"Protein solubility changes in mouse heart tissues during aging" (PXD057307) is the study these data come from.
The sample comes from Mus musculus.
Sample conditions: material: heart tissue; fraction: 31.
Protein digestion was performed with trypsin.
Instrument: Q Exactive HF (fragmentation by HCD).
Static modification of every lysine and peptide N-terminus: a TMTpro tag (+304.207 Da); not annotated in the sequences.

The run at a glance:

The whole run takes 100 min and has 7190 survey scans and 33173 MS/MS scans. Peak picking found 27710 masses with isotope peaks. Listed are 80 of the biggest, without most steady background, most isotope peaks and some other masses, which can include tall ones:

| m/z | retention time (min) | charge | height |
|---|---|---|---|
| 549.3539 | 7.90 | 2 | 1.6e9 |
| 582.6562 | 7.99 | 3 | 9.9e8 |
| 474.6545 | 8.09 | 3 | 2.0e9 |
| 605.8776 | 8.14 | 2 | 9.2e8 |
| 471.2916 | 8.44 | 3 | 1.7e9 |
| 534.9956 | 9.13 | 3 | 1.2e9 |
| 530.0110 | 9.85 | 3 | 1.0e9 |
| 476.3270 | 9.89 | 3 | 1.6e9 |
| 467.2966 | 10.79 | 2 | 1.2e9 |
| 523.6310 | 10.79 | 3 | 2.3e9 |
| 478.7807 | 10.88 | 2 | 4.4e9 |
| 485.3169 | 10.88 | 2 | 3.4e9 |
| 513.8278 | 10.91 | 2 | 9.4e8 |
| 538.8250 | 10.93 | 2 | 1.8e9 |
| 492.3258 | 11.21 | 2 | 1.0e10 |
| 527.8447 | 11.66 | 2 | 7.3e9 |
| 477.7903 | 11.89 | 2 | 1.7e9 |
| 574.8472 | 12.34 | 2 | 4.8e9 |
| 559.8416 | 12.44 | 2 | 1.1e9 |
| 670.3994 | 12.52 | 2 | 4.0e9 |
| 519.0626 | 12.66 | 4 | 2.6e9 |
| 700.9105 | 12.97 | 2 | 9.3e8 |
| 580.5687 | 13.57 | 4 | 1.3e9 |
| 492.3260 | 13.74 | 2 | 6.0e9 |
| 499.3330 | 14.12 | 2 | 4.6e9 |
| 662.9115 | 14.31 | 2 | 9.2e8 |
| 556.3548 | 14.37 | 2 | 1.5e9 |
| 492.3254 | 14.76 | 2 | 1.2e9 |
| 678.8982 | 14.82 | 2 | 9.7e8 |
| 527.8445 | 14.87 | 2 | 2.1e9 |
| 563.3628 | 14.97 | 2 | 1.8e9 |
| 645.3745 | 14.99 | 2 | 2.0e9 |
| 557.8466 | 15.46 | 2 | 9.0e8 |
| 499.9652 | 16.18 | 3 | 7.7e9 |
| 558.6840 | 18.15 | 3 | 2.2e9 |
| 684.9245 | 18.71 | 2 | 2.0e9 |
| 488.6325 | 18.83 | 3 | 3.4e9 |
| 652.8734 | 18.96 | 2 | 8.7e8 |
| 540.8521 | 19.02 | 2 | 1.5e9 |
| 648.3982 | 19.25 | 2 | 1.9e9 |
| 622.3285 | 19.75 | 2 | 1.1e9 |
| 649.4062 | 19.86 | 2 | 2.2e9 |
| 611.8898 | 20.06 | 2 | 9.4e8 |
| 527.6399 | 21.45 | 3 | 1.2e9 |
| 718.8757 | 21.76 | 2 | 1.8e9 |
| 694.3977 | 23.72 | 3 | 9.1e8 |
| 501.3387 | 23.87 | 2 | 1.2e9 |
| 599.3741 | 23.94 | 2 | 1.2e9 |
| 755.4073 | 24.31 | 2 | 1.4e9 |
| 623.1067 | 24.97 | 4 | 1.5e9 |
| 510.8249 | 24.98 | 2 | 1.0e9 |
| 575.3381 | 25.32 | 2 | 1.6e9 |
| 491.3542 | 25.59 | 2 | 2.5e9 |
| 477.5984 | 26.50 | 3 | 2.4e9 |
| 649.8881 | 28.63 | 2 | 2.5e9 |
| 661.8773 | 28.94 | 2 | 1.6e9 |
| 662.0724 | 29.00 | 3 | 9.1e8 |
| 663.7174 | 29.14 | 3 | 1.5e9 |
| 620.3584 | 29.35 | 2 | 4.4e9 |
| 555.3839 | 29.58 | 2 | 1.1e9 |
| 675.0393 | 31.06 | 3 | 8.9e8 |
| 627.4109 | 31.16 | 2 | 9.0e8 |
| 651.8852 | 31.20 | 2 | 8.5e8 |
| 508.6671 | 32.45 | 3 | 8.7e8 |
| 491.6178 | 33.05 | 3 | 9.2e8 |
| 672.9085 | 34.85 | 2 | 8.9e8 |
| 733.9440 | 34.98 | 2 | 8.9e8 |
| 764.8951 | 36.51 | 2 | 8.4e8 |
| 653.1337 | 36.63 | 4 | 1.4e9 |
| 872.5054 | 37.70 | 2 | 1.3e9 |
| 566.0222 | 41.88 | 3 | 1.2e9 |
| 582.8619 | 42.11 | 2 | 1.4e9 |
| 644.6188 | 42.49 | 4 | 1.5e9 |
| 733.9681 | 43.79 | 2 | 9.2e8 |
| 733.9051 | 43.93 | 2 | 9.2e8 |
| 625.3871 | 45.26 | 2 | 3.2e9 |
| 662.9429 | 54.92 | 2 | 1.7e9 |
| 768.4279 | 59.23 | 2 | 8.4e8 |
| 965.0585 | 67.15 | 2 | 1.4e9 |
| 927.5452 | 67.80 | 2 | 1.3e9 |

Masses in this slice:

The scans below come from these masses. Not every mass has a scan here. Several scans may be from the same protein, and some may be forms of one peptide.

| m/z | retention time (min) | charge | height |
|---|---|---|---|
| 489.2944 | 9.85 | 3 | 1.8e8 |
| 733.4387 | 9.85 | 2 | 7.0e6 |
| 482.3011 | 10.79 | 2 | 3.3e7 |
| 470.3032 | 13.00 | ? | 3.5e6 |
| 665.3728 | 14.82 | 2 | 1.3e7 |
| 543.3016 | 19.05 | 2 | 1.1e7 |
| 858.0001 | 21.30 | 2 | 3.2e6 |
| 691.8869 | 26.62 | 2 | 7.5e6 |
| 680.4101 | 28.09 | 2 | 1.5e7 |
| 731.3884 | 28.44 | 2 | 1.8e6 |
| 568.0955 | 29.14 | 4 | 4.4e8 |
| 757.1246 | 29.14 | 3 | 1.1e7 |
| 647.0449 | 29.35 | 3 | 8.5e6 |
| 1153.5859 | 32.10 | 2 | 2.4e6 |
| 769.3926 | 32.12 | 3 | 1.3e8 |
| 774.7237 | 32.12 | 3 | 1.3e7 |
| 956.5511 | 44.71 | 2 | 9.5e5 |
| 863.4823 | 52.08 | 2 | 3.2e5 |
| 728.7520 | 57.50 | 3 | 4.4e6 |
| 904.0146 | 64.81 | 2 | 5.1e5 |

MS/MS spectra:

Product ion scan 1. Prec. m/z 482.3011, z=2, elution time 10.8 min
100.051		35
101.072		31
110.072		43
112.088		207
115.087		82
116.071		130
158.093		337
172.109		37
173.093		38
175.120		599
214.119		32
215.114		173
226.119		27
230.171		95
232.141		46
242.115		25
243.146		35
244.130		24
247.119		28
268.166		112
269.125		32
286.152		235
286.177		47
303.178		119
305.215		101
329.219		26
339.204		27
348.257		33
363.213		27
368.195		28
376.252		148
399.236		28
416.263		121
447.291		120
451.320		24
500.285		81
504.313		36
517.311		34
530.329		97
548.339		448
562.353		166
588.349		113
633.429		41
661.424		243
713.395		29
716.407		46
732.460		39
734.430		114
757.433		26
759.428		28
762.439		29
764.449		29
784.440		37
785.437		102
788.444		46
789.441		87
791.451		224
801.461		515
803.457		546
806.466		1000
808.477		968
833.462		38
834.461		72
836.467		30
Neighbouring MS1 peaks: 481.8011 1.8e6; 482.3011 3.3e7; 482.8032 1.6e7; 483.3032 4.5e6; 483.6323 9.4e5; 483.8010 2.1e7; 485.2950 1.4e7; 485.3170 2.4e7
Peak labels:
175.120  y1
232.141  y2
303.178  y3
416.263  y4
517.311  y5
588.349  y6
376.252  b1
447.291  b2
548.339  b3
661.424  b4
732.460  b5
158.093  y1-NH3
215.114  y2-NH3
286.152  y3-NH3
399.236  y4-NH3
500.285  y5-NH3
530.329  b3-H2O
348.257  a1
633.429  a4
268.166  internal-ATL-H2O
286.177  internal-ATL
112.088  Imm-R-NH3
305.215  intact tag
Candidate peptides: {"AATLAGR": 0.99}
Source protein: Smoothelin (Smtn, Q921U8)

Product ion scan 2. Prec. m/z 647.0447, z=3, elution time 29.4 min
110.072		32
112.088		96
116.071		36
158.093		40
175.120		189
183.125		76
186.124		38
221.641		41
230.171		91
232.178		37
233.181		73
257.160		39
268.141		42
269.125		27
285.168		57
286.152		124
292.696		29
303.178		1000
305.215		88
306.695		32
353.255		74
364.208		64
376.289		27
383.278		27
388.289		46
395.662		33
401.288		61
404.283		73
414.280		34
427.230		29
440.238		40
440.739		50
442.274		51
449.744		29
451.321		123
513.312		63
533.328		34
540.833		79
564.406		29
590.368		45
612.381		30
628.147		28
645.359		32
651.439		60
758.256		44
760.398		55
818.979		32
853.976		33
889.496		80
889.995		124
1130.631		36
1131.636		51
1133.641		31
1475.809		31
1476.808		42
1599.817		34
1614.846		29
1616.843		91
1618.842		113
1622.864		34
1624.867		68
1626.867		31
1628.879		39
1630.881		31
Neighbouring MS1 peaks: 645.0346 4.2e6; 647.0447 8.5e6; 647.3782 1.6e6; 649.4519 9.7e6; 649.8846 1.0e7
Peak labels:
175.120  y1
303.178  y2
760.398  y6
404.283  b1
533.328  b2
540.833  b4++
590.368  b5++
818.979  b9++
158.093  y1-NH3
285.168  y2-H2O
286.152  y2-NH3
376.289  a1
112.088  Imm-R-NH3
305.215  intact tag
Candidate peptides: {"VEDKVTQLDQR": 0.99}
Source protein: Potassium voltage-gated channel subfamily KQT member 1 (Kcnq1, P97414)

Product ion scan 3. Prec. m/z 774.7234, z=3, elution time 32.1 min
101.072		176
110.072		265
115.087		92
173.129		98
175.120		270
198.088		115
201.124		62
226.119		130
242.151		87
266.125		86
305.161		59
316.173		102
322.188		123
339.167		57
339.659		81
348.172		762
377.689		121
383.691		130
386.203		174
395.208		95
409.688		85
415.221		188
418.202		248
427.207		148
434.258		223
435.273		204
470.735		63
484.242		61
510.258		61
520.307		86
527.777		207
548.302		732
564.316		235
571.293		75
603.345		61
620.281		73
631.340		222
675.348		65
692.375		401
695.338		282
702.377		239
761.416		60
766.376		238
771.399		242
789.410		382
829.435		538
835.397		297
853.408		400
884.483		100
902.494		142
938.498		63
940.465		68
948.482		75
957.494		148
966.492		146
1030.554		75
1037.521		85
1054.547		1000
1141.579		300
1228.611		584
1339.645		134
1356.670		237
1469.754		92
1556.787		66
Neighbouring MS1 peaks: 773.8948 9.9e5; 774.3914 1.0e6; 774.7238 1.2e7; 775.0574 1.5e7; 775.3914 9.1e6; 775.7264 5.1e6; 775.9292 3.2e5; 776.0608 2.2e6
Peak labels:
175.120  y1
322.188  y2
435.273  y3
564.316  y4
692.375  y5
829.435  y6
415.221  y6++
957.494  y7
1054.547  y8
527.777  y8++
1141.579  y9
571.293  y9++
1228.611  y10
1356.670  y11
1469.754  y12
1556.787  y13
434.258  b1
548.302  b2
695.338  b3
766.376  b4
853.408  b5
966.492  b6
305.161  y2-NH3
675.348  y5-NH3
940.465  y7-NH3
470.735  y7-NH3++
1037.521  y8-NH3
1339.645  y11-NH3
631.340  b3-CH4SO
702.377  b4-CH4SO
789.410  b5-CH4SO
835.397  b5-H2O
902.494  b6-CH4SO
948.482  b6-H2O
1030.554  b7-CH4SO
520.307  a2
938.498  a6
173.129  internal-SL-CO
201.124  internal-SL
226.119  internal-PQ
242.151  internal-LQ
266.125  internal-QH
620.281  internal-PQHQE
101.072  Imm-Q
110.072  Imm-H
Candidate peptides: {"ENM[Oxidation]ASLQSSPQHQELFR": 0.99}
Source protein: Very long-chain specific acyl-CoA dehydrogenase, mitochondrial (Acadvl, P50544)

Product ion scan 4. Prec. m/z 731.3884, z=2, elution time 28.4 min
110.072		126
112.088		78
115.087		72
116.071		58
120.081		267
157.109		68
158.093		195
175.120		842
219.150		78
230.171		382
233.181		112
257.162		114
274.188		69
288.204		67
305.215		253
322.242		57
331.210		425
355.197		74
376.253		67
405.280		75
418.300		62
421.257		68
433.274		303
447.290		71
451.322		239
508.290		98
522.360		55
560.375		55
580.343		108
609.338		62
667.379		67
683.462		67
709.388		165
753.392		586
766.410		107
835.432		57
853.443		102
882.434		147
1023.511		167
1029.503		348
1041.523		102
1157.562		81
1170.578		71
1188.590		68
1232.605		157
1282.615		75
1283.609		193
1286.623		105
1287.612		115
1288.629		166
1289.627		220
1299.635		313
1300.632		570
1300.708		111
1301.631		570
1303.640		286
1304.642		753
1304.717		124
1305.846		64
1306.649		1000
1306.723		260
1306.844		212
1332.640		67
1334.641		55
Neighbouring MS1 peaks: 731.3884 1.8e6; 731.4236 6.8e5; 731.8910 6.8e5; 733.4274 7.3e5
Peak labels:
175.120  y1
274.188  y2
421.257  y3
508.290  y4
609.338  y5
753.392  y7
882.434  y8
1029.503  y9
433.274  b1
580.343  b2
709.388  b3
766.410  b4
853.443  b5
1041.523  b7
1188.590  b8
157.109  y1-H2O
158.093  y1-NH3
257.162  y2-NH3
835.432  b5-H2O
1023.511  b7-H2O
1170.578  b8-H2O
405.280  a1
112.088  Imm-R-NH3
120.081  Imm-F
305.215  intact tag
Candidate peptides: {"QFEGSTSFVR": 0.99}
Source protein: Syntaxin-binding protein 6 (Stxbp6, Q8R3T5)

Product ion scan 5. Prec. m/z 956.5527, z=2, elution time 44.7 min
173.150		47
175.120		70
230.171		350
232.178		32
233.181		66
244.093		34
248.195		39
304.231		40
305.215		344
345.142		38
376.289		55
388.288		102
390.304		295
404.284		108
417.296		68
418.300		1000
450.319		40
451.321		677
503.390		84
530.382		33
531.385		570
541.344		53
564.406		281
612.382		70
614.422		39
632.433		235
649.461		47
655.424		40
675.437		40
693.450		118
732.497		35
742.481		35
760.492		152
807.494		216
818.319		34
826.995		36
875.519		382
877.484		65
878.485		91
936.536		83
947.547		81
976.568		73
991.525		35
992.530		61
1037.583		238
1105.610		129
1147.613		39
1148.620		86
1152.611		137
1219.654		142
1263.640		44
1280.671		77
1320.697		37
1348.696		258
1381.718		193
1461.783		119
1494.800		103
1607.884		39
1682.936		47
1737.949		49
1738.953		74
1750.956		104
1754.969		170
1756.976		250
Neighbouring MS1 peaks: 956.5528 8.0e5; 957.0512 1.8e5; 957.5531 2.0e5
Peak labels:
451.321  y1
564.406  y2
693.450  y3
807.494  y4
936.536  y5
1037.583  y6
1152.611  y7
1280.671  y8
1381.718  y9
1494.800  y10
418.300  b1
531.385  b2
632.433  b3
760.492  b4
875.519  b5
976.568  b6
1105.610  b7
1219.654  b8
1348.696  b9
1461.783  b10
675.437  y3-H2O
1263.640  y8-NH3
614.422  b3-H2O
742.481  b4-H2O
390.304  a1
503.390  a2
732.497  a4
1320.697  a9
947.547  parent-H2O++
244.093  internal-QD
345.142  internal-TQD
305.215  intact tag
Candidate peptides: {"LITQDTENELK": 0.99}
Source protein: Signal transducer and activator of transcription 5A (Stat5a, P42230) (or a close relative)

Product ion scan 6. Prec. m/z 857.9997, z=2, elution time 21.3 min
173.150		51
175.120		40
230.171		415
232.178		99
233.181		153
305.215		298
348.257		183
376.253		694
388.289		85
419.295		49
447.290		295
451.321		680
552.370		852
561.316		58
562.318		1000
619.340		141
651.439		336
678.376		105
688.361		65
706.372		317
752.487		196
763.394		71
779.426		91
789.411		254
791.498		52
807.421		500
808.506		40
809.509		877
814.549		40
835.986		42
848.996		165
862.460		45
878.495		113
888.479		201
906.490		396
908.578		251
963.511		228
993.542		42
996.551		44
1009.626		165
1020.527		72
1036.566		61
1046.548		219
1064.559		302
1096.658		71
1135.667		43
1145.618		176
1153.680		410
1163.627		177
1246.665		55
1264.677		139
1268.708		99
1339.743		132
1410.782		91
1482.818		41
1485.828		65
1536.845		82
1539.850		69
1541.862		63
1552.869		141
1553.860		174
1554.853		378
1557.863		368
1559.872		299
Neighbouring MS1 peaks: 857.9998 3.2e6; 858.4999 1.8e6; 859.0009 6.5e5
Peak labels:
451.321  y1
552.370  y2
651.439  y3
752.487  y4
809.509  y5
908.578  y6
1009.626  y7
1096.658  y8
1153.680  y9
1268.708  y10
1339.743  y11
376.253  b1
447.290  b2
562.318  b3
619.340  b4
706.372  b5
807.421  b6
906.490  b7
963.511  b8
1064.559  b9
1163.627  b10
1264.677  b11
791.498  y5-H2O
1135.667  y9-H2O
688.361  b5-H2O
789.411  b6-H2O
888.479  b7-H2O
1046.548  b9-H2O
1145.618  b10-H2O
1246.665  b11-H2O
348.257  a1
419.295  a2
678.376  a5
779.426  a6
878.495  a7
1036.566  a9
848.996  parent-H2O++
305.215  intact tag
Candidate peptides: {"AADGSTVGTVTK": 0.99}
Source protein: Smoothelin (Smtn, Q921U8)

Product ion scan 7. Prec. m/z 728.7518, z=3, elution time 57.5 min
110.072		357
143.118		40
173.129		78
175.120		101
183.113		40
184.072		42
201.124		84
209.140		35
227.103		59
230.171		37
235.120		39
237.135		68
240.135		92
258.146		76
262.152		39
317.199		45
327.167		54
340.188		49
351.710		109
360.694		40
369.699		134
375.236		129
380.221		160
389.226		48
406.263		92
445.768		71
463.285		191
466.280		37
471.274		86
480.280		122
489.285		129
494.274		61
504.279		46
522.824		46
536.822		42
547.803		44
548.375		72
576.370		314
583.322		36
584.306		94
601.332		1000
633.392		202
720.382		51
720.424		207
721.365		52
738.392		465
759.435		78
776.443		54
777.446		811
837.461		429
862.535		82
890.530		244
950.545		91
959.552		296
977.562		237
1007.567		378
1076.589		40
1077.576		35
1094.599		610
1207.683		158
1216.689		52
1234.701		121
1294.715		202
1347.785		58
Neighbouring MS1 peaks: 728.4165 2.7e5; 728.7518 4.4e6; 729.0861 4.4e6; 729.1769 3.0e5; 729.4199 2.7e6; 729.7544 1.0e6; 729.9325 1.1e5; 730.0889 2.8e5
Peak labels:
175.120  y1
262.152  y2
375.236  y3
504.279  y4
601.332  y5
738.392  y6
369.699  y6++
837.461  y7
950.545  y8
1007.567  y9
1094.599  y10
547.803  y10++
1207.683  y11
1294.715  y12
406.263  b1
463.285  b2
576.370  b3
633.392  b4
720.424  b5
777.446  b6
890.530  b7
977.562  b8
1234.701  b11
1347.785  b12
583.322  y5-H2O
584.306  y5-NH3
720.382  y6-H2O
721.365  y6-NH3
360.694  y6-H2O++
1076.589  y10-H2O
1077.576  y10-NH3
759.435  b6-H2O
959.552  b8-H2O
1216.689  b11-H2O
548.375  a3
862.535  a7
173.129  internal-LS-CO
183.113  internal-LS-H2O
201.124  internal-LS
209.140  internal-VH-CO
227.103  internal-PE
235.120  internal-HP
237.135  internal-VH
240.135  internal-IGS-H2O
258.146  internal-IGS
340.188  internal-PEL
110.072  Imm-H
Candidate peptides: {"TGIGSGLSLSGIVHPELSR": 0.99}
Source protein: Very long-chain specific acyl-CoA dehydrogenase, mitochondrial (Acadvl, P50544)

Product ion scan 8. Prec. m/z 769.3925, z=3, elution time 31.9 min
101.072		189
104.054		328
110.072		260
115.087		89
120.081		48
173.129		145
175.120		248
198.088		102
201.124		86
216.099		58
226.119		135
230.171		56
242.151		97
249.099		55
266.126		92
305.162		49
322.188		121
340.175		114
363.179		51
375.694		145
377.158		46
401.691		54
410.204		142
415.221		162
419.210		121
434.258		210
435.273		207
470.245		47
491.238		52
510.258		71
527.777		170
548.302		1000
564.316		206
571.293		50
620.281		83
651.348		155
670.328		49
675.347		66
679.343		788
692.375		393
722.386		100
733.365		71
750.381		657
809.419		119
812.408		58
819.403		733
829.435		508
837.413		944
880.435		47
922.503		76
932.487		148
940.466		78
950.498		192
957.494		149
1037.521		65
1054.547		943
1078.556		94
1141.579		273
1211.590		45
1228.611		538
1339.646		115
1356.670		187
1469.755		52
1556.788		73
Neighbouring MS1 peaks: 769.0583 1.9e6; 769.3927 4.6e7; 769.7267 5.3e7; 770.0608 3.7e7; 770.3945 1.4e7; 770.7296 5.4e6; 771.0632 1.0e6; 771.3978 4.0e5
Relative to scan 3, this peptide measures about 15.99 Da lighter. The peaks in common include that scan's y8, y8++, y9, y9++, y10, y11, y12 and y13. Shifted by that mass: that scan's b3 to 679.343, b4 to 750.381, b5 to 837.413, b6 to 950.498.
Peak labels:
175.120  y1
322.188  y2
435.273  y3
564.316  y4
692.375  y5
829.435  y6
415.221  y6++
957.494  y7
1054.547  y8
527.777  y8++
1141.579  y9
571.293  y9++
1228.611  y10
1356.670  y11
1469.755  y12
1556.788  y13
434.258  b1
548.302  b2
679.343  b3
750.381  b4
837.413  b5
950.498  b6
1078.556  b7
305.162  y2-NH3
675.347  y5-NH3
812.408  y6-NH3
940.466  y7-NH3
470.245  y7-H2O++
1037.521  y8-NH3
1211.590  y10-NH3
1339.646  y11-NH3
670.328  y11-NH3++
819.403  b5-H2O
932.487  b6-H2O
651.348  a3
722.386  a4
809.419  a5
922.503  a6
173.129  internal-SL-CO
198.088  internal-QS-H2O
201.124  internal-SL
216.099  internal-QS
226.119  internal-PQ
242.151  internal-LQ
266.126  internal-QH
363.179  internal-PQH
491.238  internal-PQHQ
620.281  internal-PQHQE
733.365  internal-PQHQEL
101.072  Imm-Q
104.054  Imm-M
110.072  Imm-H
120.081  Imm-F
Candidate peptides: {"ENMASLQSSPQHQELFR": 0.99}
Source protein: Very long-chain specific acyl-CoA dehydrogenase, mitochondrial (Acadvl, P50544)

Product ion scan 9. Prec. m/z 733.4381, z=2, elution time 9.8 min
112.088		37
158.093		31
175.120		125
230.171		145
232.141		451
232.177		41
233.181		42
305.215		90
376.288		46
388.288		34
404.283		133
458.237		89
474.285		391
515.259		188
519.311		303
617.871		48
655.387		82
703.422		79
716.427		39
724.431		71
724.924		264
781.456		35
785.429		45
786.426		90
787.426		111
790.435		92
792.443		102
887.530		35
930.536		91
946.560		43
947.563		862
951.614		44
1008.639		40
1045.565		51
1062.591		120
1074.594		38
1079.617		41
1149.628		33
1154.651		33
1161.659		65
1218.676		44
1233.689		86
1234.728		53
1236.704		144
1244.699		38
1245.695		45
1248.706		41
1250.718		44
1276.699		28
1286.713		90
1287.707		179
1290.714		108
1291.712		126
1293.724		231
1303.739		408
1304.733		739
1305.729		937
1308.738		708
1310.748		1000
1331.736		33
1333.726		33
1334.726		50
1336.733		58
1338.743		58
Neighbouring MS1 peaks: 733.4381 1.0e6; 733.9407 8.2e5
Peak labels:
175.120  y1
232.141  y2
458.237  y4
515.259  y5
947.563  y6
474.285  y6++
1062.591  y7
404.283  b1
519.311  b2
951.614  b3
1008.639  b4
1234.728  b6
617.871  b6++
158.093  y1-NH3
930.536  y6-NH3
1045.565  y7-NH3
376.288  a1
724.431  parent-H2O++
724.924  parent-NH3++
716.427  internal-KGPE
112.088  Imm-R-NH3
305.215  intact tag
Candidate peptides: {"VDKGPEGR": 0.99}
Source protein: Smoothelin (Smtn, Q921U8)

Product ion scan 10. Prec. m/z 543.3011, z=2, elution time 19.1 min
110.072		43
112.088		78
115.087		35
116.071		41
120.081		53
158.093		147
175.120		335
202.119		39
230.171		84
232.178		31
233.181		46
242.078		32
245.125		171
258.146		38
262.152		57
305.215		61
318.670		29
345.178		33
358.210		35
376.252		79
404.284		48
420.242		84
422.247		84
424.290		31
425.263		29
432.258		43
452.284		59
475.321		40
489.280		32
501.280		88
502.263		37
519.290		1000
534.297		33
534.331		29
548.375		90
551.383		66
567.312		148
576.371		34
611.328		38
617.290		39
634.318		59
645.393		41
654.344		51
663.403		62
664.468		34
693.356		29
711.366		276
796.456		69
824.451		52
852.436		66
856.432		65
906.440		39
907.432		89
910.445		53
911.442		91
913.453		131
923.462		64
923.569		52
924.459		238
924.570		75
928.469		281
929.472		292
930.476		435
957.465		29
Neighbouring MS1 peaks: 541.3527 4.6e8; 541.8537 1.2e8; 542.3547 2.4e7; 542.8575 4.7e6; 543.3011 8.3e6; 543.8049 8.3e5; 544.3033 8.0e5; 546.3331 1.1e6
Peak labels:
175.120  y1
262.152  y2
432.258  y4
519.290  y5
634.318  y6
452.284  b1
567.312  b2
654.344  b3
711.366  b4
824.451  b5
158.093  y1-NH3
245.125  y2-NH3
358.210  y3-NH3
501.280  y5-H2O
502.263  y5-NH3
617.290  y6-NH3
693.356  b4-H2O
424.290  a1
796.456  a5
534.297  parent-H2O++
258.146  internal-SGL
345.178  internal-SGLS
112.088  Imm-R-NH3
120.081  Imm-F
305.215  intact tag
Candidate peptides: {"FDSGLSR": 0.99}
Source protein: Zinc finger protein 22 (Znf22, Q9ERU3)

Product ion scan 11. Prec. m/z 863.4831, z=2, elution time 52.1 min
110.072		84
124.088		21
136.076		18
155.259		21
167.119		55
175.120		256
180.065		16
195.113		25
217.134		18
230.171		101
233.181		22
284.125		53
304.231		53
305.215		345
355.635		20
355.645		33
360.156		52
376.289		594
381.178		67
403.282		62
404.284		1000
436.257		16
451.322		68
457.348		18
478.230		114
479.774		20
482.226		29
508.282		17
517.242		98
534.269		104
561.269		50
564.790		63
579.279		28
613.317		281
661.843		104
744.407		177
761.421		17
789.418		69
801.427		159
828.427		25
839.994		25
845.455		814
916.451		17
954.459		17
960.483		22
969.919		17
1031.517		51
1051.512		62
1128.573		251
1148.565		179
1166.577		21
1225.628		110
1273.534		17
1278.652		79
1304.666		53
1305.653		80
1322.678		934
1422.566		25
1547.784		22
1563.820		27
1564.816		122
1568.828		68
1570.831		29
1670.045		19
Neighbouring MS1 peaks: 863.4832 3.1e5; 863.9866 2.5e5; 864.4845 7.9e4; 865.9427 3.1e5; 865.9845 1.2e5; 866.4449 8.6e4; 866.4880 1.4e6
Peak labels:
175.120  y1
534.269  y4
744.407  y6
845.455  y7
960.483  y8
1031.517  y9
1128.573  y10
564.790  y10++
1225.628  y11
613.317  y11++
1322.678  y12
661.843  y12++
404.284  b1
517.242  y4-NH3
828.427  y7-NH3
1304.666  y12-H2O
1305.653  y12-NH3
376.289  a1
167.119  internal-PP-CO
195.113  internal-PP
284.125  internal-PAD
360.156  internal-PFD
381.178  internal-PPAD
478.230  internal-PPPAD
482.226  internal-PPADT
579.279  internal-PPPADT
305.215  intact tag
Candidate peptides: {"VPPPADTPLPFDR": 0.99}
Source protein: Complement C1q tumor necrosis factor-related protein 5 (C1qtnf5, Q8K479)

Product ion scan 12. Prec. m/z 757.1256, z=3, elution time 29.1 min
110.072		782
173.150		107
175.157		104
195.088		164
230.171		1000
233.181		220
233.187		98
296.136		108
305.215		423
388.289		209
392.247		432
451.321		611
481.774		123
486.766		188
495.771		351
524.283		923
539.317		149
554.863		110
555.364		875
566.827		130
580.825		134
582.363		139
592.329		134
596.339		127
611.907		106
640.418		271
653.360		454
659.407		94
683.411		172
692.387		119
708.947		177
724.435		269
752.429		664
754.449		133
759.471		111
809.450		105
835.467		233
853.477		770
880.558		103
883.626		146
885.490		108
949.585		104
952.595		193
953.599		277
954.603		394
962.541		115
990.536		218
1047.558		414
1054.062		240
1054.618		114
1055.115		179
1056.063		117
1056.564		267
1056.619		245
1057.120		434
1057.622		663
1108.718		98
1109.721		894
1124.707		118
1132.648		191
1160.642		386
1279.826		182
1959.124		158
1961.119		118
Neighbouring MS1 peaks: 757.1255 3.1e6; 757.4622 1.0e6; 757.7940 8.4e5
Peak labels:
451.321  y1
883.626  y2
1109.721  y4
555.364  y4++
611.907  y5++
1279.826  y6
640.418  y6++
708.947  y7++
759.471  y8++
392.247  b1
539.317  b2
596.339  b3
653.360  b4
752.429  b5
853.477  b6
990.536  b7
495.771  b7++
1047.558  b8
524.283  b8++
1160.642  b9
580.825  b9++
835.467  b6-H2O
486.766  b7-H2O++
724.435  a5
962.541  a7
1132.648  a9
195.088  internal-HG
296.136  internal-THG
659.407  internal-PEK
110.072  Imm-H
305.215  intact tag
Candidate peptides: {"SFGGVTHGLPEKK": 0.99}
Source protein: Very long-chain specific acyl-CoA dehydrogenase, mitochondrial (Acadvl, P50544)
Likely co-fragmented peptide: SAETEKEMATMK [z=3] - y2 582.363, b3 592.329, y3 683.411, y4 754.449, y5 885.490

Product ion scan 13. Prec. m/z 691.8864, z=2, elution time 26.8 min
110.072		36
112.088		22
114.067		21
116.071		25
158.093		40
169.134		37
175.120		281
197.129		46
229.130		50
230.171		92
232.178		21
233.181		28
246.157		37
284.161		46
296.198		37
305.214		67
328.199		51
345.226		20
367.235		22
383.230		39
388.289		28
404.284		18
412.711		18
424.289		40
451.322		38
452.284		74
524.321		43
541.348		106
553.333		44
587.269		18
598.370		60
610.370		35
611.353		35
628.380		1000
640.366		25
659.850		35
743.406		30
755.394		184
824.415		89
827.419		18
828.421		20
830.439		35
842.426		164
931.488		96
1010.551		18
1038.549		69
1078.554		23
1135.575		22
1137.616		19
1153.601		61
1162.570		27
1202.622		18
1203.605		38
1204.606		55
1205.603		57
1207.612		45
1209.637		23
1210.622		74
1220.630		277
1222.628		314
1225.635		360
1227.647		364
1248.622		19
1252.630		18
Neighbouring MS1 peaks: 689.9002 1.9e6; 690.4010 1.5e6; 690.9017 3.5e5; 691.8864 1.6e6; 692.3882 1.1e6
Peak labels:
175.120  y1
246.157  y2
345.226  y3
541.348  y5
628.380  y6
743.406  y7
830.439  y8
931.488  y9
452.284  b1
553.333  b2
640.366  b3
755.394  b4
842.426  b5
1038.549  b7
1137.616  b8
158.093  y1-NH3
229.130  y2-NH3
328.199  y3-NH3
524.321  y5-NH3
610.370  y6-H2O
611.353  y6-NH3
824.415  b5-H2O
424.289  a1
1010.551  a7
169.134  internal-PV-CO
197.129  internal-PV
284.161  internal-SPV
296.198  internal-PVV
367.235  internal-PVVA
383.230  internal-SPVV
112.088  Imm-R-NH3
305.214  intact tag
Candidate peptides: {"FTSDSPVVAR": 0.99}
Source protein: Smoothelin (Smtn, Q921U8)

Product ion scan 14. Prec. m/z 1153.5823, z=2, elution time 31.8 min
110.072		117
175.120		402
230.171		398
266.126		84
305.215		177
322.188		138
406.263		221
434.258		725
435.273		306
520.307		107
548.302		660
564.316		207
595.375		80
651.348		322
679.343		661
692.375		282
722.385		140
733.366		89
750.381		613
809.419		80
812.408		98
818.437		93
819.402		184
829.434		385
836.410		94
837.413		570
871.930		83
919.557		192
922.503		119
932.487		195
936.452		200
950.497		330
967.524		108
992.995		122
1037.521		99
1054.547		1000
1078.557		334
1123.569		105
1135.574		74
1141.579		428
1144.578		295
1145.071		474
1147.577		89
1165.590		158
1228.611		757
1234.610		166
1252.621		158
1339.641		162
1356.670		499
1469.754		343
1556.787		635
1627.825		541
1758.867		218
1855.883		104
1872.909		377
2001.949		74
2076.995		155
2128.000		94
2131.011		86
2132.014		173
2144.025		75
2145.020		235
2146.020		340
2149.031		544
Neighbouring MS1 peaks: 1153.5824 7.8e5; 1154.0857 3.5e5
The same neutral mass as scan 8, at another charge and at about the same time. The peaks in common include that scan's y5, y6, y8, y9, y10, y11, y12 and y13.
Peak labels:
175.120  y1
322.188  y2
435.273  y3
564.316  y4
692.375  y5
829.434  y6
1054.547  y8
1141.579  y9
1228.611  y10
1356.670  y11
1469.754  y12
1556.787  y13
1627.825  y14
1758.867  y15
1872.909  y16
434.258  b1
548.302  b2
679.343  b3
750.381  b4
837.413  b5
950.497  b6
1078.557  b7
1165.590  b8
1252.621  b9
871.930  b13++
936.452  b14++
992.995  b15++
812.408  y6-NH3
1037.521  y8-NH3
1123.569  y9-H2O
1339.641  y11-NH3
1855.883  y16-NH3
819.402  b5-H2O
932.487  b6-H2O
1147.577  b8-H2O
1234.610  b9-H2O
406.263  a1
520.307  a2
651.348  a3
722.385  a4
809.419  a5
922.503  a6
1144.578  parent-H2O++
1145.071  parent-NH3++
266.126  internal-QH
733.366  internal-PQHQEL
110.072  Imm-H
305.215  intact tag
Candidate peptides: {"ENMASLQSSPQHQELFR": 0.99}
Source protein: Very long-chain specific acyl-CoA dehydrogenase, mitochondrial (Acadvl, P50544)

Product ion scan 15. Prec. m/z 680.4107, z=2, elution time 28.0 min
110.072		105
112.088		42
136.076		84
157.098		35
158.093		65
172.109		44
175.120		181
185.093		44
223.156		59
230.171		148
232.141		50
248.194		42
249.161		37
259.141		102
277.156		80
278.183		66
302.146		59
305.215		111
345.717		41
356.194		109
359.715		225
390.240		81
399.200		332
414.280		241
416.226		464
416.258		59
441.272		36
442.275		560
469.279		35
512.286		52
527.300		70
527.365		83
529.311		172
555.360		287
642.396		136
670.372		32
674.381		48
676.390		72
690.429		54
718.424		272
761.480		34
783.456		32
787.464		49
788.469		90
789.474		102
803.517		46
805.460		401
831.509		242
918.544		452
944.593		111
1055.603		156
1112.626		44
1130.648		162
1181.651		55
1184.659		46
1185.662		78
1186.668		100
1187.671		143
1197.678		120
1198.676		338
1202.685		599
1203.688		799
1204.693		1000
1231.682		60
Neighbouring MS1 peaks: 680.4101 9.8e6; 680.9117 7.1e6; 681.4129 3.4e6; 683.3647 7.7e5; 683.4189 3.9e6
Peak labels:
175.120  y1
232.141  y2
416.226  y4
529.311  y5
642.396  y6
805.460  y7
918.544  y8
442.275  b1
555.360  b2
718.424  b3
831.509  b4
416.258  b4++
944.593  b5
158.093  y1-NH3
302.146  y3-NH3
399.200  y4-NH3
512.286  y5-NH3
414.280  a1
527.365  a2
690.429  a3
803.517  a4
157.098  internal-PS-CO
185.093  internal-PS
249.161  internal-IY-CO
277.156  internal-IY
390.240  internal-IYL
110.072  Imm-H
112.088  Imm-R-NH3
136.076  Imm-Y
305.215  intact tag
Candidate peptides: {"HIYLLPSGR": 0.99}
Source protein: Aspartate aminotransferase, cytoplasmic (Got1, P05201)

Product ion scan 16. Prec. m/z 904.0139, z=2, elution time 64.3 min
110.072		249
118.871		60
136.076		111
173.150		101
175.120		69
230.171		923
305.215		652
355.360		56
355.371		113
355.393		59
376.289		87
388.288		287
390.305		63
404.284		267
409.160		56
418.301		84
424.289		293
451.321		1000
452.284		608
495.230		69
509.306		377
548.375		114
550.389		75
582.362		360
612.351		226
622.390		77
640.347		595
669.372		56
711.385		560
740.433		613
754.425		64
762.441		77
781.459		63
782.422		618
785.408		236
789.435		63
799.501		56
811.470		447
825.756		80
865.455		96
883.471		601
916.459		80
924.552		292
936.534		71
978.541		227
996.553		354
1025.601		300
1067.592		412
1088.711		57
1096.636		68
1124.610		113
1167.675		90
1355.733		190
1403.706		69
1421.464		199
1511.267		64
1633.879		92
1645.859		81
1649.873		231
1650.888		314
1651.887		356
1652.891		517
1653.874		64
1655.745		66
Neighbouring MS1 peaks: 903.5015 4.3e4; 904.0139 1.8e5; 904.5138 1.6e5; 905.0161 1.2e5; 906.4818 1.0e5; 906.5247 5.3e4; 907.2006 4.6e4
Peak labels:
451.321  y1
582.362  y2
740.433  y4
811.470  y5
924.552  y6
1025.601  y7
1096.636  y8
1167.675  y9
1355.733  y11
452.284  b1
509.306  b2
640.347  b3
711.385  b4
782.422  b5
883.471  b6
996.553  b7
1067.592  b8
1124.610  b9
669.372  y11-H2O++
865.455  b6-H2O
978.541  b7-H2O
424.289  a1
612.351  a3
754.425  a5
305.215  intact tag
Candidate peptides: {"FGMAATLAGTMK": 0.99}
Source protein: Very long-chain specific acyl-CoA dehydrogenase, mitochondrial (Acadvl, P50544)

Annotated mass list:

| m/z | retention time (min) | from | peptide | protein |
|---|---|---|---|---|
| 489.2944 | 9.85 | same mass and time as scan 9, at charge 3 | VDKGPEGR | Smtn |
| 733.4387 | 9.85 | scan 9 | VDKGPEGR | Smtn |
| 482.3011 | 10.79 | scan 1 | AATLAGR | Smtn |
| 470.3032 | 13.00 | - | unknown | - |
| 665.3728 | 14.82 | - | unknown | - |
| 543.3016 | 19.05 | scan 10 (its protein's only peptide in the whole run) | FDSGLSR | Znf22 (rests on one peptide) |
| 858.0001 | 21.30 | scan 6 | AADGSTVGTVTK | Smtn |
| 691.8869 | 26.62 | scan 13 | FTSDSPVVAR | Smtn |
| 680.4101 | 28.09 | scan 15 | HIYLLPSGR | Got1 |
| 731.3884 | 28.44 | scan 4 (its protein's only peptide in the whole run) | QFEGSTSFVR | Stxbp6 (rests on one peptide) |
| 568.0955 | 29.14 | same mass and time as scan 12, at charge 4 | SFGGVTHGLPEKK | Acadvl |
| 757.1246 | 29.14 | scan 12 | SFGGVTHGLPEKK | Acadvl |
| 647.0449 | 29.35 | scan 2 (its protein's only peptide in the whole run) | VEDKVTQLDQR | Kcnq1 (rests on one peptide) |
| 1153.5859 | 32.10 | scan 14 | ENMASLQSSPQHQELFR | Acadvl |
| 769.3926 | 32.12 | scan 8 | ENMASLQSSPQHQELFR | Acadvl |
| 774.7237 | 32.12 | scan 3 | ENM[Oxidation]ASLQSSPQHQELFR | Acadvl |
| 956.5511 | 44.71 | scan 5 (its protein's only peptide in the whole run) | LITQDTENELK | Stat5a (or a close relative) (rests on one peptide) |
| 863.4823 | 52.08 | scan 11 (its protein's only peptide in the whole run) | VPPPADTPLPFDR | C1qtnf5 (rests on one peptide) |
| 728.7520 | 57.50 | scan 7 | TGIGSGLSLSGIVHPELSR | Acadvl |
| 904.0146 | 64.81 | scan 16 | FGMAATLAGTMK | Acadvl |

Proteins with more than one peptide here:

- Scans 1, 6, 9 and 13: 4 peptides of Smoothelin (Smtn, Q921U8). These scans cover residues 125-131, 336-345, 566-573 and 655-666 of its 923 residues.
- Scans 3, 7, 8, 12, 14 and 16: 4 peptides of Very long-chain specific acyl-CoA dehydrogenase, mitochondrial (Acadvl, P50544). These scans cover residues 288-300, 343-354, 514-532 and 617-633 of its 656 residues.